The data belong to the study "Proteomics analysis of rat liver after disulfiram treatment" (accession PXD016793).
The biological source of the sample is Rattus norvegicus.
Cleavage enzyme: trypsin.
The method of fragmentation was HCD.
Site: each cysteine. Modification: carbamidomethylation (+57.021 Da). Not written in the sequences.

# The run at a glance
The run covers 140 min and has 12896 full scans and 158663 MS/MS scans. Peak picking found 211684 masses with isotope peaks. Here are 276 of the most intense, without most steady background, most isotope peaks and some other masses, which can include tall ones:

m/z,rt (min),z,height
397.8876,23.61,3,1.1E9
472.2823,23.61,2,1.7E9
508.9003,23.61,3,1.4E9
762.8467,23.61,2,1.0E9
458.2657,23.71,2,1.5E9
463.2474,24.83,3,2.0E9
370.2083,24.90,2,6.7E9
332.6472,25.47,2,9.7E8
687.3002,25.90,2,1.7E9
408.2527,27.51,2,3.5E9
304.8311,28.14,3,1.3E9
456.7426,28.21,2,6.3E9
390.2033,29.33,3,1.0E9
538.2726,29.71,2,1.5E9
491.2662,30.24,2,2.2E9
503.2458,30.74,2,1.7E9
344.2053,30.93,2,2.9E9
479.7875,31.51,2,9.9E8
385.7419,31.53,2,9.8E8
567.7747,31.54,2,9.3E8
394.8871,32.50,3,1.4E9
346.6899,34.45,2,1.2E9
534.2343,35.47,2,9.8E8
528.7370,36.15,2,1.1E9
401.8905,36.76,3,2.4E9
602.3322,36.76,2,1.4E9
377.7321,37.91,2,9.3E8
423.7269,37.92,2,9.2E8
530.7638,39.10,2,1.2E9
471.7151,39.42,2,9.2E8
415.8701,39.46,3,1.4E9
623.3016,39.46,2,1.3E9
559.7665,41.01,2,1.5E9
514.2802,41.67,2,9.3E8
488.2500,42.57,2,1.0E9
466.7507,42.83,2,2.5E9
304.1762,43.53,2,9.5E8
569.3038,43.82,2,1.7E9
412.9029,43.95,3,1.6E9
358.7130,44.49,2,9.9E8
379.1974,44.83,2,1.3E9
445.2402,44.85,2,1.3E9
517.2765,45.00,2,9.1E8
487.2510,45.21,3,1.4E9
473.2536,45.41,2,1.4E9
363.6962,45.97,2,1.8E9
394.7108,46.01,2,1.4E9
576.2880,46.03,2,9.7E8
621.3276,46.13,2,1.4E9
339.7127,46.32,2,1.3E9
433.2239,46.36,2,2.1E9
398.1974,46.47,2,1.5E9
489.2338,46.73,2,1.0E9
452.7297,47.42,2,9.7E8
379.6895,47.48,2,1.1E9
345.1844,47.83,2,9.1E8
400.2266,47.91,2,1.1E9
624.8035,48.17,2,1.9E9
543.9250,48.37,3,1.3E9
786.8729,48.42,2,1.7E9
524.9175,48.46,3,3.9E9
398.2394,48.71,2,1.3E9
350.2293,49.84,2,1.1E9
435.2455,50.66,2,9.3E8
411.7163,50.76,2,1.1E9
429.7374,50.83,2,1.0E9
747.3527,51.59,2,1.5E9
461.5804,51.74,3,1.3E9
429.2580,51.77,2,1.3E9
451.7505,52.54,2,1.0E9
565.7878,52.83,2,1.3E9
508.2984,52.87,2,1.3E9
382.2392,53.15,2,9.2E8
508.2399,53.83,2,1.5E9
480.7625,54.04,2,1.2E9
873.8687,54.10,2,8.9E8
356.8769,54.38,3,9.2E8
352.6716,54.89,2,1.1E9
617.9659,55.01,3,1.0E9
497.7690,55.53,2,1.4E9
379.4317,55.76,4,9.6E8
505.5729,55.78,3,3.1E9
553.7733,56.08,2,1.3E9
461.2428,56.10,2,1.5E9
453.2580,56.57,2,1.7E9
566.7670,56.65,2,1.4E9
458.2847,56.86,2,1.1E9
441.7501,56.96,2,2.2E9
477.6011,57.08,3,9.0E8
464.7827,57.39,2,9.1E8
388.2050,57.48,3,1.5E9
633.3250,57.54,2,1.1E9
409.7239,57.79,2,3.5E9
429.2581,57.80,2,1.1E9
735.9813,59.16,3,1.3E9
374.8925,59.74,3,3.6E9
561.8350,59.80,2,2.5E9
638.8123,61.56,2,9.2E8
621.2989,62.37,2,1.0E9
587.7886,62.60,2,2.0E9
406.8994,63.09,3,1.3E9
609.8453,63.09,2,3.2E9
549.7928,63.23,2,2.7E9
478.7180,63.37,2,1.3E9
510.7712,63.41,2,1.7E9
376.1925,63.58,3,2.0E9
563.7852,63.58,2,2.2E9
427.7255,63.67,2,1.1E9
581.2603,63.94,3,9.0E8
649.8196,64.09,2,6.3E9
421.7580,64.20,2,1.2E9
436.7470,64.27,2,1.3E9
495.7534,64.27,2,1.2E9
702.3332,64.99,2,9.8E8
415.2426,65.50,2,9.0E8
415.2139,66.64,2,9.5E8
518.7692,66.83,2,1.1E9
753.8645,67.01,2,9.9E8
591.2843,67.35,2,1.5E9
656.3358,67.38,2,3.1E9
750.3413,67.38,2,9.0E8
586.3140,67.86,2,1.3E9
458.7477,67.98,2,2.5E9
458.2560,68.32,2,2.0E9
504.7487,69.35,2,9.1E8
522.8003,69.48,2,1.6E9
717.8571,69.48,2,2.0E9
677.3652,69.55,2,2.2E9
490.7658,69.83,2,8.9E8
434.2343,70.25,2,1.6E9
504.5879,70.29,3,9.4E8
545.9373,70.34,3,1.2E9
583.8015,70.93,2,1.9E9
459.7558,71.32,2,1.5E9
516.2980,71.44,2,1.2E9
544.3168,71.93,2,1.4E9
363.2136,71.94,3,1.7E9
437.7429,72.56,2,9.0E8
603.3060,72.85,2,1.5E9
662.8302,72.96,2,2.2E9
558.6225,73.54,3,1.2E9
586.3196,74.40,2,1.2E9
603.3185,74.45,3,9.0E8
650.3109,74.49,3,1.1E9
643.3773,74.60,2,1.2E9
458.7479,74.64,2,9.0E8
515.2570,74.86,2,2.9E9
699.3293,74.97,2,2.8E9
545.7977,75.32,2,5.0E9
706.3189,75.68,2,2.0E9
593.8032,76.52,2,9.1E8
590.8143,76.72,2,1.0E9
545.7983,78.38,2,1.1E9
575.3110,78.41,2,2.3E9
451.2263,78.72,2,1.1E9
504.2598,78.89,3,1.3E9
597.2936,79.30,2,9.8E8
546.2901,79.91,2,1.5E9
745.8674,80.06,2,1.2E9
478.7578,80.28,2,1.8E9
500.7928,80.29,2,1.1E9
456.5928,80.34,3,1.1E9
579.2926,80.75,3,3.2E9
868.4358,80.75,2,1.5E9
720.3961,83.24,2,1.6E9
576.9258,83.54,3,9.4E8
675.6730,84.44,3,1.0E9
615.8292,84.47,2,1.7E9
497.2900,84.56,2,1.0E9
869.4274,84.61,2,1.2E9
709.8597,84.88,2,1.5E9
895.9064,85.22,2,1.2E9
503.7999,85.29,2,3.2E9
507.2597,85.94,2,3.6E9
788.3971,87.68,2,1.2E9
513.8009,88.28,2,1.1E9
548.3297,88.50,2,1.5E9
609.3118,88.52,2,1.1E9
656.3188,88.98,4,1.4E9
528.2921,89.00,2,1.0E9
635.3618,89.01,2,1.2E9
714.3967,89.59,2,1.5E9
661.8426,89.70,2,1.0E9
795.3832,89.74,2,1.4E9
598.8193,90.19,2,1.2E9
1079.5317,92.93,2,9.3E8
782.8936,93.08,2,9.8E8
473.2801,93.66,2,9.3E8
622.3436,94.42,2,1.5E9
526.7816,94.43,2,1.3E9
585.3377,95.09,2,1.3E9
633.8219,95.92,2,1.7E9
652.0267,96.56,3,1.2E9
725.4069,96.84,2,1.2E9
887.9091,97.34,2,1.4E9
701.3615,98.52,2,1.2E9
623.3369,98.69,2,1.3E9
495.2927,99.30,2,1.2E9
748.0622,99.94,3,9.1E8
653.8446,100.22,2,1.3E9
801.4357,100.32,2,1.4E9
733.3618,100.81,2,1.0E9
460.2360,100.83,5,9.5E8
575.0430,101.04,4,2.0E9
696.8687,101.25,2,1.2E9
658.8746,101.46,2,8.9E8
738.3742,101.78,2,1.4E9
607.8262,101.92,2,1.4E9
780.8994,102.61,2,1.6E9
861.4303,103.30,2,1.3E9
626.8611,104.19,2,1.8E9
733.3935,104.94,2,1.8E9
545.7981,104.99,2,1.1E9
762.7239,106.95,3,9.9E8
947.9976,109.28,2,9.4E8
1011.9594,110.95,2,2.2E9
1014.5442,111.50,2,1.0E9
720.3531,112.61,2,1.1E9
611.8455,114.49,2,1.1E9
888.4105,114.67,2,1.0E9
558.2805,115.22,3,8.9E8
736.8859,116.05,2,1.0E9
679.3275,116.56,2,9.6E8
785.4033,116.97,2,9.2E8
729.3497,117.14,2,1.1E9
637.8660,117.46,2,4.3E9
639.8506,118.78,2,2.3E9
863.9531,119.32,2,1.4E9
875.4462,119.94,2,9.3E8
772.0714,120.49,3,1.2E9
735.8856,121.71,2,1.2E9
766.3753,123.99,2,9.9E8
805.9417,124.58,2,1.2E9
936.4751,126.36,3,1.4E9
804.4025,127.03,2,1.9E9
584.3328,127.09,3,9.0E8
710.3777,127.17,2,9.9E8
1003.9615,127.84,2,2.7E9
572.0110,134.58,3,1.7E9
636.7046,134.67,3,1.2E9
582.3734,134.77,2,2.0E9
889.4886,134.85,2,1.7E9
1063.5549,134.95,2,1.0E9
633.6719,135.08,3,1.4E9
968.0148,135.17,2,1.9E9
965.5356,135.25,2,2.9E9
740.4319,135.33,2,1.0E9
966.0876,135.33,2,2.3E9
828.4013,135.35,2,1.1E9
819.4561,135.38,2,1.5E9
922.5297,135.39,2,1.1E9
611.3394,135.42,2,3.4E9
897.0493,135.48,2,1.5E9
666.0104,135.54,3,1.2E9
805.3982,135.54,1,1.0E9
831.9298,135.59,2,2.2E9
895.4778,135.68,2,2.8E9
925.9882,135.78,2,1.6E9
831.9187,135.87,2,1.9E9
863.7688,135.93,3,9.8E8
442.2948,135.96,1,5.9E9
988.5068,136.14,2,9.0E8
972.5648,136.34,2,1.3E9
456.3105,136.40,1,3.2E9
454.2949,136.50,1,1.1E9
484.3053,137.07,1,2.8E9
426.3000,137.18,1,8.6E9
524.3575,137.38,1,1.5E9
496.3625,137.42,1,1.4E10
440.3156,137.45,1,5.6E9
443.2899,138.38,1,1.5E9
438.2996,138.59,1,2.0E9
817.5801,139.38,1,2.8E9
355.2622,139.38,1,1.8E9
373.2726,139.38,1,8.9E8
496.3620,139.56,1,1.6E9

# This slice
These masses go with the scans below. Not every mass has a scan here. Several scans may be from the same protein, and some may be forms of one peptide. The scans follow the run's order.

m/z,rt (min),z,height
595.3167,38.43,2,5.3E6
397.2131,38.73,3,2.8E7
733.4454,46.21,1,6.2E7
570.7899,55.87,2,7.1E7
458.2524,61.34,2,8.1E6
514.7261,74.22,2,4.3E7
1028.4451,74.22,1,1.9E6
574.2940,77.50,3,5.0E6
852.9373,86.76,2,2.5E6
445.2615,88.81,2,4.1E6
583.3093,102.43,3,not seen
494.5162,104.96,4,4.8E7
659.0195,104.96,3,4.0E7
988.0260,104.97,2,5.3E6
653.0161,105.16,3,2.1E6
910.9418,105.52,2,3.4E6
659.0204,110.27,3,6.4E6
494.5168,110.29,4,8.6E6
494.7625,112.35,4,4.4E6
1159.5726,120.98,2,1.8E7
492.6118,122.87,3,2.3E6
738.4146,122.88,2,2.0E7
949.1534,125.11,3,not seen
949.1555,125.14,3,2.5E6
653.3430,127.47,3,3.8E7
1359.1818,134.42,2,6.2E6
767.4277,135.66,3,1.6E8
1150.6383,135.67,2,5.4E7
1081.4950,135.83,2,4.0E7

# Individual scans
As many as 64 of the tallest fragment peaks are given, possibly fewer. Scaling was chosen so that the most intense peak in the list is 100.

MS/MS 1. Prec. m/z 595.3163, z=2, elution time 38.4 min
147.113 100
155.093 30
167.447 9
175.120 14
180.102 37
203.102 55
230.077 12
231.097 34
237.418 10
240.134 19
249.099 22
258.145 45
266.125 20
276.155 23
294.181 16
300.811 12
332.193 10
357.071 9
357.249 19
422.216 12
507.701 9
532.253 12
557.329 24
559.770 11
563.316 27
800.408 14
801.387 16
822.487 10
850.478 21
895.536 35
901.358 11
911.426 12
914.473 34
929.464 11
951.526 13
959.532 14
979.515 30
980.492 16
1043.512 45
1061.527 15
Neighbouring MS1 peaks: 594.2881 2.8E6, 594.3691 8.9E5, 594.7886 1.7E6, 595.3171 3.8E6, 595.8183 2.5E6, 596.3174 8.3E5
Putative peptide: TEM(ox)VRPALEK
ID confidence: 0.98
Peak identities: y1 147.113, a2 203.102, b2 231.097, y2-H2O 258.145, y2 276.155, EM(ox)VR internal 532.253, y5 557.329, precursor-CH4SO^2 563.316, b7 801.387, b8-CH4SO 850.478, y8-CH4SO 895.536, b8 914.473, y8 959.532, b9-CH4SO 979.515, b9 1043.512

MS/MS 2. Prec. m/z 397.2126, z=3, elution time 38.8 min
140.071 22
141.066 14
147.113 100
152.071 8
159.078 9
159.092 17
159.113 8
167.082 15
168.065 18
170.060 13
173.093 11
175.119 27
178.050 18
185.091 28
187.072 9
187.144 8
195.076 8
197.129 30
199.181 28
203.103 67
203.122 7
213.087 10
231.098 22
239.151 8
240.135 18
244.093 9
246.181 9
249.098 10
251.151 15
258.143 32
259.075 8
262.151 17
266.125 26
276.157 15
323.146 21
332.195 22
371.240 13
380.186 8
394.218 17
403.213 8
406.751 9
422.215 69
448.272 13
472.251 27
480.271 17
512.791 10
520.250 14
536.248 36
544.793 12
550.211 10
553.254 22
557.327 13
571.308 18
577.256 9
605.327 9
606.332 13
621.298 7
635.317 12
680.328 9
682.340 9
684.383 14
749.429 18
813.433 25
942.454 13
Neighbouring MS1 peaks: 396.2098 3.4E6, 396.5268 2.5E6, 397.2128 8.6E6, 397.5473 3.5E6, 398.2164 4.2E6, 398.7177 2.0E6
The same neutral mass as scan 1, at another charge and at about the same time. The peaks in common include that scan's b2, y1, y2 and y5.
Putative peptide: TEM(ox)VRPALEK
ID confidence: 0.99
Peak identities: y1 147.113, a2 203.103, b2-H2O 213.087, b2 231.098, y2-H2O 258.143, y2 276.157, M(ox)VR internal 403.213, y7^2 406.751, y8-CH4SO^2 448.272, y8^2 480.271, y9-CH4SO^2 512.791, y9^2 544.793, y5 557.327

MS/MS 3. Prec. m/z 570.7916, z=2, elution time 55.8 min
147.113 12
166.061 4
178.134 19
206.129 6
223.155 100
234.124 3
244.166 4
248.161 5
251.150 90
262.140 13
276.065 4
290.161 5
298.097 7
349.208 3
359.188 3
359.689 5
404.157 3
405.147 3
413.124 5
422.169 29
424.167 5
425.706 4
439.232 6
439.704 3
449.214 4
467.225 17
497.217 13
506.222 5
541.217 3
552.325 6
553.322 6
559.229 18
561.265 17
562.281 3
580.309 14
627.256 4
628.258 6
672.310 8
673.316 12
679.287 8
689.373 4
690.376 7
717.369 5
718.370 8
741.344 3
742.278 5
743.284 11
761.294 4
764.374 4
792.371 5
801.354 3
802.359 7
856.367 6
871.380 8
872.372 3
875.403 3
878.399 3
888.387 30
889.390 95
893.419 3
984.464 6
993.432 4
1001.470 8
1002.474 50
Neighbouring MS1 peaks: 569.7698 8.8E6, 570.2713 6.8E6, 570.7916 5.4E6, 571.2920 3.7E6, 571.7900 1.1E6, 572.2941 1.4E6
Putative peptide: REDMFITTK
ID confidence: 0.90
Peak identities: y1 147.113, y2 248.161, y3 349.208, precursor-NH3^2 562.281, b5 679.287, a6 764.374, b6 792.371, b7-H2O 875.403, b7 893.419, y8 984.464

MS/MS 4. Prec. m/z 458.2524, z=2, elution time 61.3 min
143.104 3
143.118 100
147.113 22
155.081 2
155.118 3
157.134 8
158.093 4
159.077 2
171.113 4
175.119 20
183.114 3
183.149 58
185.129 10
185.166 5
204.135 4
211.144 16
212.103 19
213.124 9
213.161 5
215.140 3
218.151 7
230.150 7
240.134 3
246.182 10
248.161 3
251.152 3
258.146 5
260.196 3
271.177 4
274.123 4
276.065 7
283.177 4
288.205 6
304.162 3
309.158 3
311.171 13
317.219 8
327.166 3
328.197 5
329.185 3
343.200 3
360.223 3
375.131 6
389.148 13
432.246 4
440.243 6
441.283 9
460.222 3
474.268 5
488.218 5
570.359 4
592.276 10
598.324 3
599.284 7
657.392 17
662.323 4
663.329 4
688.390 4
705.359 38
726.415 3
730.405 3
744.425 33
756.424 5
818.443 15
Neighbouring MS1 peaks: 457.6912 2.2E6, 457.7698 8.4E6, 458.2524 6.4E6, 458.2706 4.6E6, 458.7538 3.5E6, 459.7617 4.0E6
Putative peptide: PILCDVAK
ID confidence: 0.99
Peak identities: y1 147.113, a2 183.149, b2 211.144, y2 218.151, y3 317.219, CDV internal 375.131, LCD internal 389.148, y4 432.246, LCDV internal 488.218, y5 592.276, b5 599.284, y6 705.359, y7 818.443

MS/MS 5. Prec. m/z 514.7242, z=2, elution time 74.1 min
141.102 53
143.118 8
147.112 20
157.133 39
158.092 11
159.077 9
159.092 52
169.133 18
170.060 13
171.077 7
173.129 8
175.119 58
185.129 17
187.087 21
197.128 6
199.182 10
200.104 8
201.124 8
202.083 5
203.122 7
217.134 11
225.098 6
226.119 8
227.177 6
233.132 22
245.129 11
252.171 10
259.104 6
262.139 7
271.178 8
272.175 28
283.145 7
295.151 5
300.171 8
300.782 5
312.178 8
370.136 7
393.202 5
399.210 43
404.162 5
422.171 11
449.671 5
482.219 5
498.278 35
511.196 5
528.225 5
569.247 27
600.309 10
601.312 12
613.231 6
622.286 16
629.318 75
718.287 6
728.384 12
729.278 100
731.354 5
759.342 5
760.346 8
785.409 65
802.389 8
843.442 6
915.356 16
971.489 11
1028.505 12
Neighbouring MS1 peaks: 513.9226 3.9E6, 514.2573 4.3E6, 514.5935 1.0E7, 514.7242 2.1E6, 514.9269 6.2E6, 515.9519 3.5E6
Putative peptide: LWCSCFR
ID confidence: 0.99
Peak identities: y1-NH3 158.092, immonium W 159.092, y1 175.119, a2 272.175, b2 300.171, y6-NH3^2 449.671, y3 482.219, y4 569.247, y5 729.278, y6 915.356

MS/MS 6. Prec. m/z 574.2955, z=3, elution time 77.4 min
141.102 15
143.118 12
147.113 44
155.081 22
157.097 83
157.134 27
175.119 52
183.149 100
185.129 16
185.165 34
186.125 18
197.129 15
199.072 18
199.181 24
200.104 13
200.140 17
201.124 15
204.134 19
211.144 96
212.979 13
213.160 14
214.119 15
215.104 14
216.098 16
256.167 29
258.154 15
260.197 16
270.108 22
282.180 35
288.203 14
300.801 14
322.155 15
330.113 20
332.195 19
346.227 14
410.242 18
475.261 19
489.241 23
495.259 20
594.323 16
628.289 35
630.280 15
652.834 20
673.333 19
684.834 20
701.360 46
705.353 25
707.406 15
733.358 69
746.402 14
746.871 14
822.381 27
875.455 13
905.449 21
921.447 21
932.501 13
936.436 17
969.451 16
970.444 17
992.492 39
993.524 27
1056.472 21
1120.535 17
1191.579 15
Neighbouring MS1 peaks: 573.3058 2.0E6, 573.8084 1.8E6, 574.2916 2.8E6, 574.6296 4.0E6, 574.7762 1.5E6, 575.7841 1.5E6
Putative peptide: GVVPLAQSFKENEM(ox)R
ID confidence: 0.99
Peak identities: b2 157.097, y1 175.119, b3 256.167, PLA internal 282.180, y2 322.155, PLAQ internal 410.242, y12^3 489.241, y10^2 628.289, y5-CH4SO 630.280, y11-CH4SO^2 652.834, y11^2 684.834, y12-CH4SO^2 701.360, y12^2 733.358, y6 822.381, y7-CH4SO 905.449, y7 969.451, y8 1056.472, y9-CH4SO 1120.535, y10-CH4SO 1191.579

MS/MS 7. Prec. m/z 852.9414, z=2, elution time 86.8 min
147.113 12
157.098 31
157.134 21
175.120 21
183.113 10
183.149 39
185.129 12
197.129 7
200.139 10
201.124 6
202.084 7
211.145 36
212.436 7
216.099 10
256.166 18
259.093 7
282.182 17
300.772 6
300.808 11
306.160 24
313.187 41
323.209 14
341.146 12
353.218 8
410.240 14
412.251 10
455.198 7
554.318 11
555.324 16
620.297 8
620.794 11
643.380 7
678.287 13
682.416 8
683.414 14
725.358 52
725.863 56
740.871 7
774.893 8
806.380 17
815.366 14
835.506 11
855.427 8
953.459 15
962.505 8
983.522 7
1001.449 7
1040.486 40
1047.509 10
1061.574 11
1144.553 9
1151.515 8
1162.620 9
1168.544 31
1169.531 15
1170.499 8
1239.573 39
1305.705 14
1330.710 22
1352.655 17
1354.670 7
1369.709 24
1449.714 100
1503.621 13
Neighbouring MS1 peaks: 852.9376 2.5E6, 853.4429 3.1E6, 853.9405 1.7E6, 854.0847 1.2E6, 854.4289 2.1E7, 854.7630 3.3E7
Relative to scan 6, this peptide measures about 16.00 Da lighter. Recurring here: that scan's b2, b3 and y1. Moved by the same mass, divided by the ion's charge: scan 6's y2 to 306.160, y6 to 806.380, y7 to 953.459, y8 to 1040.486, y10^2 to 620.297.
Putative peptide: GVVPLAQSFKENEMR
ID confidence: 0.99
Peak identities: b2 157.098, LA-CO internal 157.134, y1 175.120, PL-CO internal 183.149, LA internal 185.129, VP internal 197.129, PL internal 211.145, QS internal 216.099, b3 256.166, PLA internal 282.182, y2 306.160, LAQ internal 313.187, b4 353.218, PLAQ internal 410.240, y10^2 620.297, y10^2 13C 620.794, y5 678.287, y12^2 725.358, y12^2 13C 725.863, y13^2 774.893, y6 806.380, y7 953.459, y8 1040.486, y9-NH3 1151.515, y9 1168.544, y10 1239.573, y11 1352.655, y12 1449.714

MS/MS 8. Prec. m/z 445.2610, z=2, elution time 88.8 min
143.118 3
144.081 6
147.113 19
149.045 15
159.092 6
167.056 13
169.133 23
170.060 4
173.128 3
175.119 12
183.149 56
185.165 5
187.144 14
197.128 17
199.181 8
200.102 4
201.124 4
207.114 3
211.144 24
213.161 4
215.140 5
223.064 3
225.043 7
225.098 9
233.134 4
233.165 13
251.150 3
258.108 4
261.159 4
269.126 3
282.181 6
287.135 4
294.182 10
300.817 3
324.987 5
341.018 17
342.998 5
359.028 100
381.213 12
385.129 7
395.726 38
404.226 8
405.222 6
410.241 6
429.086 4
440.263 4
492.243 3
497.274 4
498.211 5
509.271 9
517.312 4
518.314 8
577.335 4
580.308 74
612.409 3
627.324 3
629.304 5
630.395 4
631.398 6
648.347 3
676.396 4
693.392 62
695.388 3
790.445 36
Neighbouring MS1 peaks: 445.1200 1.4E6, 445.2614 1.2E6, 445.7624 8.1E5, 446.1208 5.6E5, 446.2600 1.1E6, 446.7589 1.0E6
Putative peptide: VPLAQSFK
ID confidence: 0.99
Peak identities: y1 147.113, a2 169.133, b2 197.128, AQS-H2O internal 269.126, PLA internal 282.181, AQS internal 287.135, y2 294.182, y3 381.213, y7^2 395.726, PLAQ internal 410.241, y4-NH3 492.243, PLAQS internal 497.274, y4 509.271, y5 580.308, y6 693.392, y7 790.445

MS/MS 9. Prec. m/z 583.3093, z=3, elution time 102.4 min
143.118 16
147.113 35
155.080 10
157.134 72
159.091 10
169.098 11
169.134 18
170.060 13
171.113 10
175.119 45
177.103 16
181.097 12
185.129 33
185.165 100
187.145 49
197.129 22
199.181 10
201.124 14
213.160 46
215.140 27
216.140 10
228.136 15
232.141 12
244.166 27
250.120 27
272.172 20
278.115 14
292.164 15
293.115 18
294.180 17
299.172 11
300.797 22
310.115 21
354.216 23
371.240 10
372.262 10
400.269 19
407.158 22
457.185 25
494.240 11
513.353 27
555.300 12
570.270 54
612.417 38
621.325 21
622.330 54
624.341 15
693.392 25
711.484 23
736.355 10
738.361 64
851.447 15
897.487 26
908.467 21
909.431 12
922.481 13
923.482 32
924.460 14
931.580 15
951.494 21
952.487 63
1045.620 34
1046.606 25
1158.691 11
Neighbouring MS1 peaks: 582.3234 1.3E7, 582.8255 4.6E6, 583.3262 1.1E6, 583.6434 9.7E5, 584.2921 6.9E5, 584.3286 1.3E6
Putative peptide: DGHFIPALGFGTYKPK
ID confidence: 0.99
Peak identities: y1 147.113, y2 244.166, b3 310.115, y3 372.262, b4 457.185, b5 570.270, y6 693.392, b7 738.361, b8 851.447, y8 897.487, b9 908.467

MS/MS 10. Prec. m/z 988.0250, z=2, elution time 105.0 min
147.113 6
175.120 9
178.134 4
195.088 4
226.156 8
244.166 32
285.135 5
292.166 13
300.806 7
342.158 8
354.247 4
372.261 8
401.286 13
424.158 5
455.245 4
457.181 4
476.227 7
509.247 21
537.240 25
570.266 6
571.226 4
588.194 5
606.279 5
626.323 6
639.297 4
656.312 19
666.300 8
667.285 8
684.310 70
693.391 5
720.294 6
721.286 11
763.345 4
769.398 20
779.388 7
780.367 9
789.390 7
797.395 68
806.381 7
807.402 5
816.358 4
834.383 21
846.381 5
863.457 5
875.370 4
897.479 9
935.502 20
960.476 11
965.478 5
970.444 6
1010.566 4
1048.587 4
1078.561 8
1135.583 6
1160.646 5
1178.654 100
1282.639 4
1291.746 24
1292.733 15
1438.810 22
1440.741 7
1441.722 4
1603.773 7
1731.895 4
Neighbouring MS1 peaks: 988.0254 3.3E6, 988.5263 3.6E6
Against scan 9, this peptide measures about 227.13 Da heavier. Shared peaks include scan 9's y1, y2, y3, y6 and y8. Shifted by that mass: scan 9's b3 to 537.240 (b5 here), b4 to 684.310 (b6 here), b5 to 797.395 (b7 here), b7 to 965.478 (b9 here), b8 to 1078.561 (b10 here).
Putative peptide: LNDGHFIPALGFGTYKPK
ID confidence: 0.99
Peak identities: y1 147.113, GH internal 195.088, y2-H2O 226.156, y2 244.166, HF internal 285.135, YK internal 292.166, GHF internal 342.158, y3-H2O 354.247, y3 372.261, NDGH internal 424.158, DGHF internal 457.181, a5 509.247, b5 537.240, a6 656.312, b6-H2O 666.300, b6-NH3 667.285, b6 684.310, y6 693.391, a7 769.398, b7-H2O 779.388, b7-NH3 780.367, b7 797.395, y8 897.479, b9 965.478, y9 1010.566, b10 1078.561, b11 1135.583, y11-H2O 1160.646, y11 1178.654, b12 1282.639, y12 1291.746, y13 1438.810, b14 1440.741, b15 1603.773, b16 1731.895

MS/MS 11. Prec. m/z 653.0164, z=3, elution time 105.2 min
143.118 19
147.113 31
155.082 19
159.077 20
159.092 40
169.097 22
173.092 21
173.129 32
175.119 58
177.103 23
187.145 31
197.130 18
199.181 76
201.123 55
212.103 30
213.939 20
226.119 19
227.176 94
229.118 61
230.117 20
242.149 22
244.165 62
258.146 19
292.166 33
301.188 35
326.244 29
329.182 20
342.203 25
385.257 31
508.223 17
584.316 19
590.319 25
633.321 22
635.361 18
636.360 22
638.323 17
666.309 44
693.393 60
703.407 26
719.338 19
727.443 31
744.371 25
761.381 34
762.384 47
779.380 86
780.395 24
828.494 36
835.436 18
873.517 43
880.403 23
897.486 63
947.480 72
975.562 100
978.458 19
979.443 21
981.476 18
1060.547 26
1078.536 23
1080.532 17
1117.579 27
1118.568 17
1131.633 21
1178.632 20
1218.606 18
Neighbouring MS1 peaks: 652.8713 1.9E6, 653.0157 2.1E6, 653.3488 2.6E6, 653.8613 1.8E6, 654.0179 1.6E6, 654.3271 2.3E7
Compared with scan 10, the neutral mass is about 18.01 Da lighter. Shared peaks include scan 10's y1, y2, y6 and y8. Moved by the same mass: that scan's b6 to 666.309, b7 to 779.380, b9 to 947.480, b10 to 1060.547, b11 to 1117.579.
Putative peptide: LND(-h2o)GHFIPALGFGTYKPK
ID confidence: 0.80
Other possibilities: something unlisted 0.20
Peak identities: y1 147.113, ALG internal 242.149, y2 244.165, y5 636.360, b6 666.309, y6 693.393, b7-H2O 761.381, b7 779.380, y8 897.486, b9 947.480, b10 1060.547, b11 1117.579

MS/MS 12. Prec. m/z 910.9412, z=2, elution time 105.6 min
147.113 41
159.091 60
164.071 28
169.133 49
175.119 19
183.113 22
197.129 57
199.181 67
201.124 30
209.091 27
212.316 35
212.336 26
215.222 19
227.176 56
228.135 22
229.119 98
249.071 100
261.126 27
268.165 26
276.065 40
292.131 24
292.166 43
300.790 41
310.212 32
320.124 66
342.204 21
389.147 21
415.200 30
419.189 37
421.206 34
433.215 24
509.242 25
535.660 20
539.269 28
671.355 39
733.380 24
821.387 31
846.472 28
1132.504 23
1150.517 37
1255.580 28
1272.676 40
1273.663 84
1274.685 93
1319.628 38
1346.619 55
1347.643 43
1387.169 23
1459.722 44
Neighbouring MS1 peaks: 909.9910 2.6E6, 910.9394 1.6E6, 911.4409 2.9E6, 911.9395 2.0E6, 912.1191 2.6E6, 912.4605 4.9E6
Putative peptide: YKEWVDQNSPVLLDD
ID confidence: 0.99
Peak identities: immonium W 159.091, y2 249.071, b2 292.166, PVL internal 310.212, LLD internal 342.204, b3 421.206, y6 671.355, b6 821.387, b9-H2O 1132.504, b9 1150.517, b11 1346.619, b12 1459.722

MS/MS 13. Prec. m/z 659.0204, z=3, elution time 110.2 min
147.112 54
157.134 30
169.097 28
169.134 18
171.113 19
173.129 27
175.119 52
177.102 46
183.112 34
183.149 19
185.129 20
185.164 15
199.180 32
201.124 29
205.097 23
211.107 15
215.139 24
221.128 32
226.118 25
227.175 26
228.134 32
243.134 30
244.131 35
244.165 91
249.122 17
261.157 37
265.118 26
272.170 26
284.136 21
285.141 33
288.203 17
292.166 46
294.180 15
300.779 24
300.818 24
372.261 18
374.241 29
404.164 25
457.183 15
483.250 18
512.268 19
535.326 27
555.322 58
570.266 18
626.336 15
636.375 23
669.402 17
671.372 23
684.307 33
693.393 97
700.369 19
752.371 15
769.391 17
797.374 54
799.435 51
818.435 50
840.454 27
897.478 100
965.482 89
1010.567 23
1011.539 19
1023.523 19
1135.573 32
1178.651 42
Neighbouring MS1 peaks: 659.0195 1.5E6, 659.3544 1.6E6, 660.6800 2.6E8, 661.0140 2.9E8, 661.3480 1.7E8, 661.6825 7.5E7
Same neutral mass as scan 10, at another charge, but 5 min later. Recurring here: that scan's b11, y1, y2, y3, y6, y8, y9 and y11.
Putative peptide: LNDGHFIPALGFGTYKPK
ID confidence: 0.99
Peak identities: y1 147.112, b2-NH3 211.107, b2 228.134, y2 244.165, y3 372.261, DGHF internal 457.183, b9^2 483.250, y4 535.326, y5 636.375, b6 684.307, y6 693.393, y7 840.454, y8 897.478, b9 965.482, y9 1010.567, b11 1135.573, y11 1178.651

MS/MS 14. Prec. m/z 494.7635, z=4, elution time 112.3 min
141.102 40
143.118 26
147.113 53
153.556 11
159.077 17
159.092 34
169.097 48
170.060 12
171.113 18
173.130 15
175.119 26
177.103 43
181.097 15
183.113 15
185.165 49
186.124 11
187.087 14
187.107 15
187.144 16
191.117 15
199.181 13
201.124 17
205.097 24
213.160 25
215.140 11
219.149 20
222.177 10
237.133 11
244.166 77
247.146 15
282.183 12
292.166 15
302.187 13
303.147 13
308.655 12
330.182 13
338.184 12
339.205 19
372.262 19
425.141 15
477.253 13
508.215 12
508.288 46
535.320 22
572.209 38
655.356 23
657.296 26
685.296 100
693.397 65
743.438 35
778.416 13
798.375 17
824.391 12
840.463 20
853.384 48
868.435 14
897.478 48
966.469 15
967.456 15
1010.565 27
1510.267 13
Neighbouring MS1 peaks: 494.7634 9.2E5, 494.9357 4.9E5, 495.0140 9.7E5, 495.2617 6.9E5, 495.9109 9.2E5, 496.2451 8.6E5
Relative to scan 13, the neutral mass is about 0.99 Da heavier. Recurring here: that scan's y1, y2, y3, y4, y6, y7, y8 and y9. Shifted by that mass: scan 13's b6 to 685.296, b9 to 966.469.
Putative peptide: LN(deam)DGHFIPALGFGTYKPK
ID confidence: 0.95
Peak identities: y1 147.113, a2 201.124, y2 244.166, IPA internal 282.183, PALG internal 339.205, y3 372.262, N(deam)DGH internal 425.141, y4 535.320, a6 657.296, b6 685.296, y6 693.397, b7 798.375, y7 840.463, y8 897.478, b9 966.469, y9 1010.565

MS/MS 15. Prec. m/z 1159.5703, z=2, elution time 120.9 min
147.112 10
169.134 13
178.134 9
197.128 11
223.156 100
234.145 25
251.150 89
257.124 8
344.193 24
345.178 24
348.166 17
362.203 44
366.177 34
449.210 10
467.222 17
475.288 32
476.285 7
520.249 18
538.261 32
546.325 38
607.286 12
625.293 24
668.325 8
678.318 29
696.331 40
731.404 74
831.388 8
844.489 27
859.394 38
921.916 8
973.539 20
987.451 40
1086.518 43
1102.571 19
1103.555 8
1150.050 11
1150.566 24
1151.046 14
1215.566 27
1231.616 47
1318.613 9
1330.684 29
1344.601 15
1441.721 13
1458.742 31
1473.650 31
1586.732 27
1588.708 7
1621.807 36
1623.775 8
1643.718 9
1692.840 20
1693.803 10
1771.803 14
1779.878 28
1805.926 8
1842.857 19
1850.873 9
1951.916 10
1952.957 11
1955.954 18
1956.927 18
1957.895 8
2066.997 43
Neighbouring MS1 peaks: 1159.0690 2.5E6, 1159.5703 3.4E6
Putative peptide: HIDTASAYQVEEEIGQAIQSK as its M+1 isotope
ID confidence: 0.99
Peak identities: y1 147.112, a2 223.156, y2 234.145, b2 251.150, GQA internal 257.124, y3-H2O 344.193, y3-NH3 345.178, b3-H2O 348.166, y3 362.203, b3 366.177, b4-H2O 449.210, b4 467.222, y4 475.288, b5-H2O 520.249, b5 538.261, y5 546.325, b6-H2O 607.286, b6 625.293, b7-H2O 678.318, b7 696.331, y7 731.404, y8 844.489, b8 859.394, y9 973.539, b9 987.451, b10 1086.518, y10 1102.571, b11 1215.566, y11 1231.616, y12 1330.684, b12 1344.601, y13-NH3 1441.721, y13 1458.742, b13 1473.650, b14 1586.732, y14 1621.807, y15 1692.840, b16 1771.803, y16 1779.878, b17 1842.857, y19 2066.997

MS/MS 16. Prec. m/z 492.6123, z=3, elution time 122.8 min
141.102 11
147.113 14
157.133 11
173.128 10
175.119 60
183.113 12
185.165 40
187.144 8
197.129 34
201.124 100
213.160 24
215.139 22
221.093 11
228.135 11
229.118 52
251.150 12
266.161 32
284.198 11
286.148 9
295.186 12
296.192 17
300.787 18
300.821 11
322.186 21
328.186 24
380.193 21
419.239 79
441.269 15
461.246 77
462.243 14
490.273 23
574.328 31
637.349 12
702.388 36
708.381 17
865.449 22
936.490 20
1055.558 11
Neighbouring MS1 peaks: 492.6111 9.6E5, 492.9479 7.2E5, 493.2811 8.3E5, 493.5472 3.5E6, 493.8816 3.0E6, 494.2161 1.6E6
Putative peptide: DIVLVAYGALGTQR
ID confidence: 0.99
Peak identities: y1 175.119, IV-CO internal 185.165, a2 201.124, IV internal 213.160, YG internal 221.093, b2 229.118, LVA internal 284.198, y2-NH3 286.148, b3 328.186, b4 441.269, y4 461.246, y5 574.328, y7 702.388, y8 865.449, y9 936.490

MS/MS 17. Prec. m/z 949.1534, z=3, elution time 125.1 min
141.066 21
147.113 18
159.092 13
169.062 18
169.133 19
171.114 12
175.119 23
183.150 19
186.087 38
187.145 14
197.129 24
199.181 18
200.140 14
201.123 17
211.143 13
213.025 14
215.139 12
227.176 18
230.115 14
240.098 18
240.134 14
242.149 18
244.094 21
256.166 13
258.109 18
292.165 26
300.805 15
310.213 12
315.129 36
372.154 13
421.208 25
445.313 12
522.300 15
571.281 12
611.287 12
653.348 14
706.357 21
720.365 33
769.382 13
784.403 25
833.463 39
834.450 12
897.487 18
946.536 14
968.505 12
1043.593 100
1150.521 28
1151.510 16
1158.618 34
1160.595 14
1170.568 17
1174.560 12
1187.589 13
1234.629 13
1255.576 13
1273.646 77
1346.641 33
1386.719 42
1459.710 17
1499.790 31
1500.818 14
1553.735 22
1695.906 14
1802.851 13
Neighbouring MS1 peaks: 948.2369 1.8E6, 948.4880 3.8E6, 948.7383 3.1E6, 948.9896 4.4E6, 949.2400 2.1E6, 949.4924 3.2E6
Relative to scan 12, the neutral mass is about 1024.57 Da heavier. The peaks in common include scan 12's b2, b3, b9, b11 and b12. Shifted by that mass: that scan's y2 to 1273.646 (y11 here).
Putative peptide: YKEWVDQNSPVLLDDPILCDVAKK
ID confidence: 0.99
Peak identities: y1 147.113, immonium W 159.092, PV-CO internal 169.133, VA internal 171.114, PI-CO internal 183.150, PV internal 197.129, LL-CO internal 199.181, AK internal 200.140, PI internal 211.143, LL internal 227.176, DQ internal 244.094, b2 292.165, PVL internal 310.213, b3 421.208, y4 445.313, y9^2 522.300, PVLLDD internal 653.348, b5 706.357, y6 720.365, y7 833.463, y8 946.536, y9 1043.593, b9 1150.521, y10 1158.618, y11 1273.646, b11 1346.641, y12 1386.719, b12 1459.710, y13 1499.790, b15 1802.851

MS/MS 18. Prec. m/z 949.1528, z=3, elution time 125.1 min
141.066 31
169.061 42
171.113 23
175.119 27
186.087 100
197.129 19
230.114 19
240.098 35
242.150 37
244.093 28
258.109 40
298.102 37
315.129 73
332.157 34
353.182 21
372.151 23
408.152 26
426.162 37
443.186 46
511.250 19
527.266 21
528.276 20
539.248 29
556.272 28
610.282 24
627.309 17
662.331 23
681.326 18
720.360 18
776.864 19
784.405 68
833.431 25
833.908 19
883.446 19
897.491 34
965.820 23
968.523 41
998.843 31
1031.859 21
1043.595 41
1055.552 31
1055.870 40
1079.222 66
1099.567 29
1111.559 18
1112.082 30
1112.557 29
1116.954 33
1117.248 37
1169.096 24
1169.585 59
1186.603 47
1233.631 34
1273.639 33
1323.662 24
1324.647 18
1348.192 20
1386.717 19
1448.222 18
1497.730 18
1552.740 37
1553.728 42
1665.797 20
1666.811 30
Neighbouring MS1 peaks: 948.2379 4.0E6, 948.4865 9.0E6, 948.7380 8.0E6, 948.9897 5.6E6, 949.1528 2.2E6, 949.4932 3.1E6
Same precursor as scan 17 and at about the same time. Recurring here: that scan's y6, y9, y11 and y12.
Putative peptide: YKEWVDQNSPVLLDDPILCDVAKK
ID confidence: 0.60
Other possibilities: something unlisted 0.40
Peak identities: y6 720.360, y9 1043.595, y20-NH3^2 1111.559, y11 1273.639, y12 1386.717

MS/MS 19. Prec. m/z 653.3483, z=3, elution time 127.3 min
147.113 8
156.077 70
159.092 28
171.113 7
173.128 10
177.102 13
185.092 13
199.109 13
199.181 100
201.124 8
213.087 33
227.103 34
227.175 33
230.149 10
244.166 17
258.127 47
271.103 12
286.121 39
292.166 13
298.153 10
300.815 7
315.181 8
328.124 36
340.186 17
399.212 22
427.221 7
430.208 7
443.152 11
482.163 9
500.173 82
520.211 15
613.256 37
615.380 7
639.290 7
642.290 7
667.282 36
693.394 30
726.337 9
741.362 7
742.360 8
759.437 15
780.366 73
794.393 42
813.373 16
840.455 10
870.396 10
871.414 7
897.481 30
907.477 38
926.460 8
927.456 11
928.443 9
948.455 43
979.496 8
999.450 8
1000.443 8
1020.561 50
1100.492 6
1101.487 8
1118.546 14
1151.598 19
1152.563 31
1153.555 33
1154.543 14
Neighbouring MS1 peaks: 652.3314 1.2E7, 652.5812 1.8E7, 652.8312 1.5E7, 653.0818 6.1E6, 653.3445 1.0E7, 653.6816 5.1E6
Putative peptide: LN(-nh3)DGHFIPALGFGTYKPK
ID confidence: 0.35
Other possibilities: something unlisted 0.65
Peak identities: y1 147.113, y2 244.166, b8-H2O^2 430.208, b5 520.211, a6 639.290, b6 667.282, y6 693.394, b7 780.366, y7 840.455, y8 897.481, b9 948.455, b11 1118.546

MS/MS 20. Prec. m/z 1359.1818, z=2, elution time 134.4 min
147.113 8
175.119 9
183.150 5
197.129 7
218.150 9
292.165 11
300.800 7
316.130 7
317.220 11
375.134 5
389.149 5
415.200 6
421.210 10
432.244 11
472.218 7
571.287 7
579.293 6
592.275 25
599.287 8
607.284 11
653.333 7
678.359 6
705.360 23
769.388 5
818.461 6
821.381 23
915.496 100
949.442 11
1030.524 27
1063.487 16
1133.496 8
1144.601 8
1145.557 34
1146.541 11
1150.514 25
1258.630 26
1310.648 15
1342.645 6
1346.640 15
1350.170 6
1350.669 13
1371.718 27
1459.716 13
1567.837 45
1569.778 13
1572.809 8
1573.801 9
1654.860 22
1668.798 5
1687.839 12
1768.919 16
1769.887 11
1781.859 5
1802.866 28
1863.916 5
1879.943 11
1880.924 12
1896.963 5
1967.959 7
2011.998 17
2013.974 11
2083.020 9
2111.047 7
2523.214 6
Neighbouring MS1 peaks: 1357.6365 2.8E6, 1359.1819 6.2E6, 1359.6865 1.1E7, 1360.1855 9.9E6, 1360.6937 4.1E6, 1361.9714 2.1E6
Relative to scan 17, the neutral mass is about 128.09 Da lighter. Shared peaks include that scan's b2, b3, b9, b11, b12, b15 and y1. Moved by the same mass: scan 17's y4 to 317.220 (y3 here), y6 to 592.275 (y5 here), y7 to 705.360 (y6 here), y9 to 915.496 (y8 here), y10 to 1030.524 (y9 here).
Putative peptide: YKEWVDQNSPVLLDDPILCDVAK
ID confidence: 0.99
Peak identities: y1 147.113, PV internal 197.129, y2 218.150, b2 292.165, EW internal 316.130, y3 317.220, CDV internal 375.134, LCD internal 389.149, EWV internal 415.200, b3 421.210, y4 432.244, a4 579.293, y5 592.275, PILCD internal 599.287, b4 607.284, y6 705.360, b6 821.381, y8 915.496, b7 949.442, y9 1030.524, b8 1063.487, b9-NH3 1133.496, y10 1145.557, b9 1150.514, y11 1258.630, b11 1346.640, precursor-H2O^2 1350.170, precursor-NH3^2 1350.669, y12 1371.718, b12 1459.716, y14 1567.837, b13 1572.809, b13 13C 1573.801, y15 1654.860, b14 1687.839, y16 1768.919, b15 1802.866, y17-NH3 1879.943, y17 1896.963, y18 2011.998, y19 2111.047

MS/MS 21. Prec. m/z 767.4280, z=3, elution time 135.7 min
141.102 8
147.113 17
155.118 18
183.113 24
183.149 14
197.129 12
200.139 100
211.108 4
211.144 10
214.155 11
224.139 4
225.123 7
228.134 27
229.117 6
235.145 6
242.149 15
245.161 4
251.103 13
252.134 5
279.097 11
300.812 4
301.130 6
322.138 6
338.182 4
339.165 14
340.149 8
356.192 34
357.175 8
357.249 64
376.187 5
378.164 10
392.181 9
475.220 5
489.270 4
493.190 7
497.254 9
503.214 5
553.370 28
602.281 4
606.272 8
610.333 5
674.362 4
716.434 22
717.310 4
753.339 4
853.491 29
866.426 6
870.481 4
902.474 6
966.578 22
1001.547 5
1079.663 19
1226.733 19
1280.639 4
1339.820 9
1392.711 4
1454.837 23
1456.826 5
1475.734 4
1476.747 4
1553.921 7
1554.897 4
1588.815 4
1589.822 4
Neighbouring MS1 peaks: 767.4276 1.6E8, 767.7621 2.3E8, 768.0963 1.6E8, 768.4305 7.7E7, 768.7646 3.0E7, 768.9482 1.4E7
Putative peptide: NLQLDYVDLFLIHYPVPIK
ID confidence: 0.99
Peak identities: y1 147.113, PI-CO internal 183.149, PV internal 197.129, a2 200.139, b2-NH3 211.108, PI internal 211.144, LQ-CO internal 214.155, b2 228.134, LD internal 229.117, LQ internal 242.149, DY-CO internal 251.103, DY internal 279.097, HY internal 301.130, b3-H2O 338.182, b3-NH3 339.165, b3 356.192, QLD internal 357.175, y3 357.249, DLF internal 376.187, DYV internal 378.164, LDY internal 392.181, DLFL internal 489.270, DYVD internal 493.190, HYPV internal 497.254, y5 553.370, y6 716.434, y7 853.491, y8 966.578, y9 1079.663, y10 1226.733, y11 1339.820, y12 1454.837, y13 1553.921

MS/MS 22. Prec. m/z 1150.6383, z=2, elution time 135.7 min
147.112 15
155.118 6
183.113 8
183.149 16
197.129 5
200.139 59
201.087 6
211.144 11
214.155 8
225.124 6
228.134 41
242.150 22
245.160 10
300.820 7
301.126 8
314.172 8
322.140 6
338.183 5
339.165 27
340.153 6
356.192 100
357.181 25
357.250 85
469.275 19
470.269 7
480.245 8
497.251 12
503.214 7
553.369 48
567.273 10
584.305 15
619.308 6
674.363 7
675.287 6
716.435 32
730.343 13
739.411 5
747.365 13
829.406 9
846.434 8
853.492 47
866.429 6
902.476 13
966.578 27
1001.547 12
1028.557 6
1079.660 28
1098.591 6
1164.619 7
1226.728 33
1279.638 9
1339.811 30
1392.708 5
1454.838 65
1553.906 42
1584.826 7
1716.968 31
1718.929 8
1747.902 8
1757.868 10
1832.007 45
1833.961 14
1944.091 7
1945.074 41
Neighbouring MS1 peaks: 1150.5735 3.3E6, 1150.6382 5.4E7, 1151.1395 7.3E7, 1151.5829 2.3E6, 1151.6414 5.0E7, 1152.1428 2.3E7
Same neutral mass as scan 21, in a different charge state and at about the same time. Recurring here: that scan's y6, y7, y8, y9, y10, y11, y12 and y13.
Putative peptide: NLQLDYVDLFLIHYPVPIK
ID confidence: 0.99
Peak identities: y1 147.112, PI-CO internal 183.149, PV internal 197.129, a2 200.139, PI internal 211.144, LQ-CO internal 214.155, b2 228.134, LQ internal 242.150, b3-H2O 338.183, b3-NH3 339.165, b3 356.192, y3 357.250, b4 469.275, HYPV internal 497.251, y5 553.369, b5-NH3 567.273, b5 584.305, y6 716.435, b6-NH3 730.343, b6 747.365, b7-NH3 829.406, b7 846.434, y7 853.492, y8 966.578, y17-NH3^2 1028.557, y9 1079.660, y10 1226.728, y11 1339.811, y12 1454.838, y13 1553.906, b13 1584.826, y14 1716.968, b14 1747.902, y15 1832.007, y16 1945.074

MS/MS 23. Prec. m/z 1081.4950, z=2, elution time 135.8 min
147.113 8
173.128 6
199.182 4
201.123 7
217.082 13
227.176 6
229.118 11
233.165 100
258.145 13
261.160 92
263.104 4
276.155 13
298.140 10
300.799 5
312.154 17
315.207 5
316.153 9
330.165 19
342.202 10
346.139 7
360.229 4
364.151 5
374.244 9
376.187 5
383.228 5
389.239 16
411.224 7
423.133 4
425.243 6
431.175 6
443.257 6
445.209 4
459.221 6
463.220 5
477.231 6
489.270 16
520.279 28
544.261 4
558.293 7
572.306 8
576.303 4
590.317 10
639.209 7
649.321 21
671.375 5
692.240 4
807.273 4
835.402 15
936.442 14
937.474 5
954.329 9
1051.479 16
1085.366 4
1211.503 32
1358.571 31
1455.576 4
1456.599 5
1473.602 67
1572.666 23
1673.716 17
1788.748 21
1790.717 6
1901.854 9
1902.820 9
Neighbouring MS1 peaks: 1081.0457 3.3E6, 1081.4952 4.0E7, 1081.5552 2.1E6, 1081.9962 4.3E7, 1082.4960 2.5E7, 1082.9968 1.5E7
Putative peptide: FLLDTVDFCDTWEMLEK
ID confidence: 0.99
Peak identities: y1 147.113, TV-CO internal 173.128, LL-CO internal 199.182, TV internal 201.123, DT internal 217.082, LL internal 227.176, LD internal 229.118, a2 233.165, y2-H2O 258.145, b2 261.160, DF internal 263.104, y2 276.155, LDT-H2O internal 312.154, LDT internal 330.165, LLD internal 342.202, b3 374.244, y3 389.239, DFC internal 423.133, DTVD internal 431.175, TVDF internal 463.220, b4 489.270, y4 520.279, b5-H2O 572.306, b5 590.317, y5 649.321, b6-H2O 671.375, y6 835.402, y7 936.442, y8 1051.479, y9 1211.503, y10 1358.571, y11 1473.602, y12 1572.666, y13 1673.716, y14 1788.748

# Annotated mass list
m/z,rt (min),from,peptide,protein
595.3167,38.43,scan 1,TEM(ox)VRPALEK,Liver regeneration-related protein LRRG07 (Q7TNW9)
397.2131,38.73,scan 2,TEM(ox)VRPALEK,Liver regeneration-related protein LRRG07 (Q7TNW9)
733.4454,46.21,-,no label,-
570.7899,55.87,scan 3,REDMFITTK,Liver regeneration-related protein LRRG07 (Q7TNW9)
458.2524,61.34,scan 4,PILCDVAK,Liver regeneration-related protein LRRG07 (Q7TNW9)
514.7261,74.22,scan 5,LWCSCFR,Liver regeneration-related protein LRRG07 (Q7TNW9)
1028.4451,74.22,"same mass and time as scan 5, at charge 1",LWCSCFR,Liver regeneration-related protein LRRG07 (Q7TNW9)
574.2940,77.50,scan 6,GVVPLAQSFKENEM(ox)R,Liver regeneration-related protein LRRG07 (Q7TNW9)
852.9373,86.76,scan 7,GVVPLAQSFKENEMR,Liver regeneration-related protein LRRG07 (Q7TNW9)
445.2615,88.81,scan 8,VPLAQSFK,Liver regeneration-related protein LRRG07 (Q7TNW9)
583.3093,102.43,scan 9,DGHFIPALGFGTYKPK,Liver regeneration-related protein LRRG07 (Q7TNW9)
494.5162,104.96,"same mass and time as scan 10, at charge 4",LNDGHFIPALGFGTYKPK,Liver regeneration-related protein LRRG07 (Q7TNW9)
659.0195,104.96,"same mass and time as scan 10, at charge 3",LNDGHFIPALGFGTYKPK,Liver regeneration-related protein LRRG07 (Q7TNW9)
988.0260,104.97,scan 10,LNDGHFIPALGFGTYKPK,Liver regeneration-related protein LRRG07 (Q7TNW9)
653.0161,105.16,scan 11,LND(-h2o)GHFIPALGFGTYKPK (uncertain),"Liver regeneration-related protein LRRG07 (Q7TNW9), if the peptide is right"
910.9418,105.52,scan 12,YKEWVDQNSPVLLDD,Liver regeneration-related protein LRRG07 (Q7TNW9)
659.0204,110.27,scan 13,LNDGHFIPALGFGTYKPK,Liver regeneration-related protein LRRG07 (Q7TNW9)
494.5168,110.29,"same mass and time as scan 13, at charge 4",LNDGHFIPALGFGTYKPK,Liver regeneration-related protein LRRG07 (Q7TNW9)
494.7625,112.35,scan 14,LN(deam)DGHFIPALGFGTYKPK,Liver regeneration-related protein LRRG07 (Q7TNW9)
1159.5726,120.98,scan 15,HIDTASAYQVEEEIGQAIQSK as its M+1 isotope,Liver regeneration-related protein LRRG07 (Q7TNW9)
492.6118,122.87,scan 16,DIVLVAYGALGTQR,Liver regeneration-related protein LRRG07 (Q7TNW9)
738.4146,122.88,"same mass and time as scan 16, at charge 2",DIVLVAYGALGTQR,Liver regeneration-related protein LRRG07 (Q7TNW9)
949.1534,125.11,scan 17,YKEWVDQNSPVLLDDPILCDVAKK,Liver regeneration-related protein LRRG07 (Q7TNW9)
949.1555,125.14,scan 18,YKEWVDQNSPVLLDDPILCDVAKK (uncertain),"Liver regeneration-related protein LRRG07 (Q7TNW9), if the peptide is right"
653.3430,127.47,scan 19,LN(-nh3)DGHFIPALGFGTYKPK (only a guess),"Liver regeneration-related protein LRRG07 (Q7TNW9), if the peptide is right"
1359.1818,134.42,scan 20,YKEWVDQNSPVLLDDPILCDVAK,Liver regeneration-related protein LRRG07 (Q7TNW9)
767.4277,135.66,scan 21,NLQLDYVDLFLIHYPVPIK,Liver regeneration-related protein LRRG07 (Q7TNW9)
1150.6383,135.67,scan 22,NLQLDYVDLFLIHYPVPIK,Liver regeneration-related protein LRRG07 (Q7TNW9)
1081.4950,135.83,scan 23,FLLDTVDFCDTWEMLEK,Liver regeneration-related protein LRRG07 (Q7TNW9)

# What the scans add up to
- Scans 1, 2, 3, 4, 5, 6, 7, 8, 9, 10, 12, 13, 14, 15, 16, 17, 20, 21, 22 and 23: 15 peptides of Liver regeneration-related protein LRRG07 (Q7TNW9). These scans cover residues 10-27, 48-68, 76-101, 105-123, 137-153, 210-247 and 264-278 of its 303 residues. Scans 11, 18 and 19 may belong here too.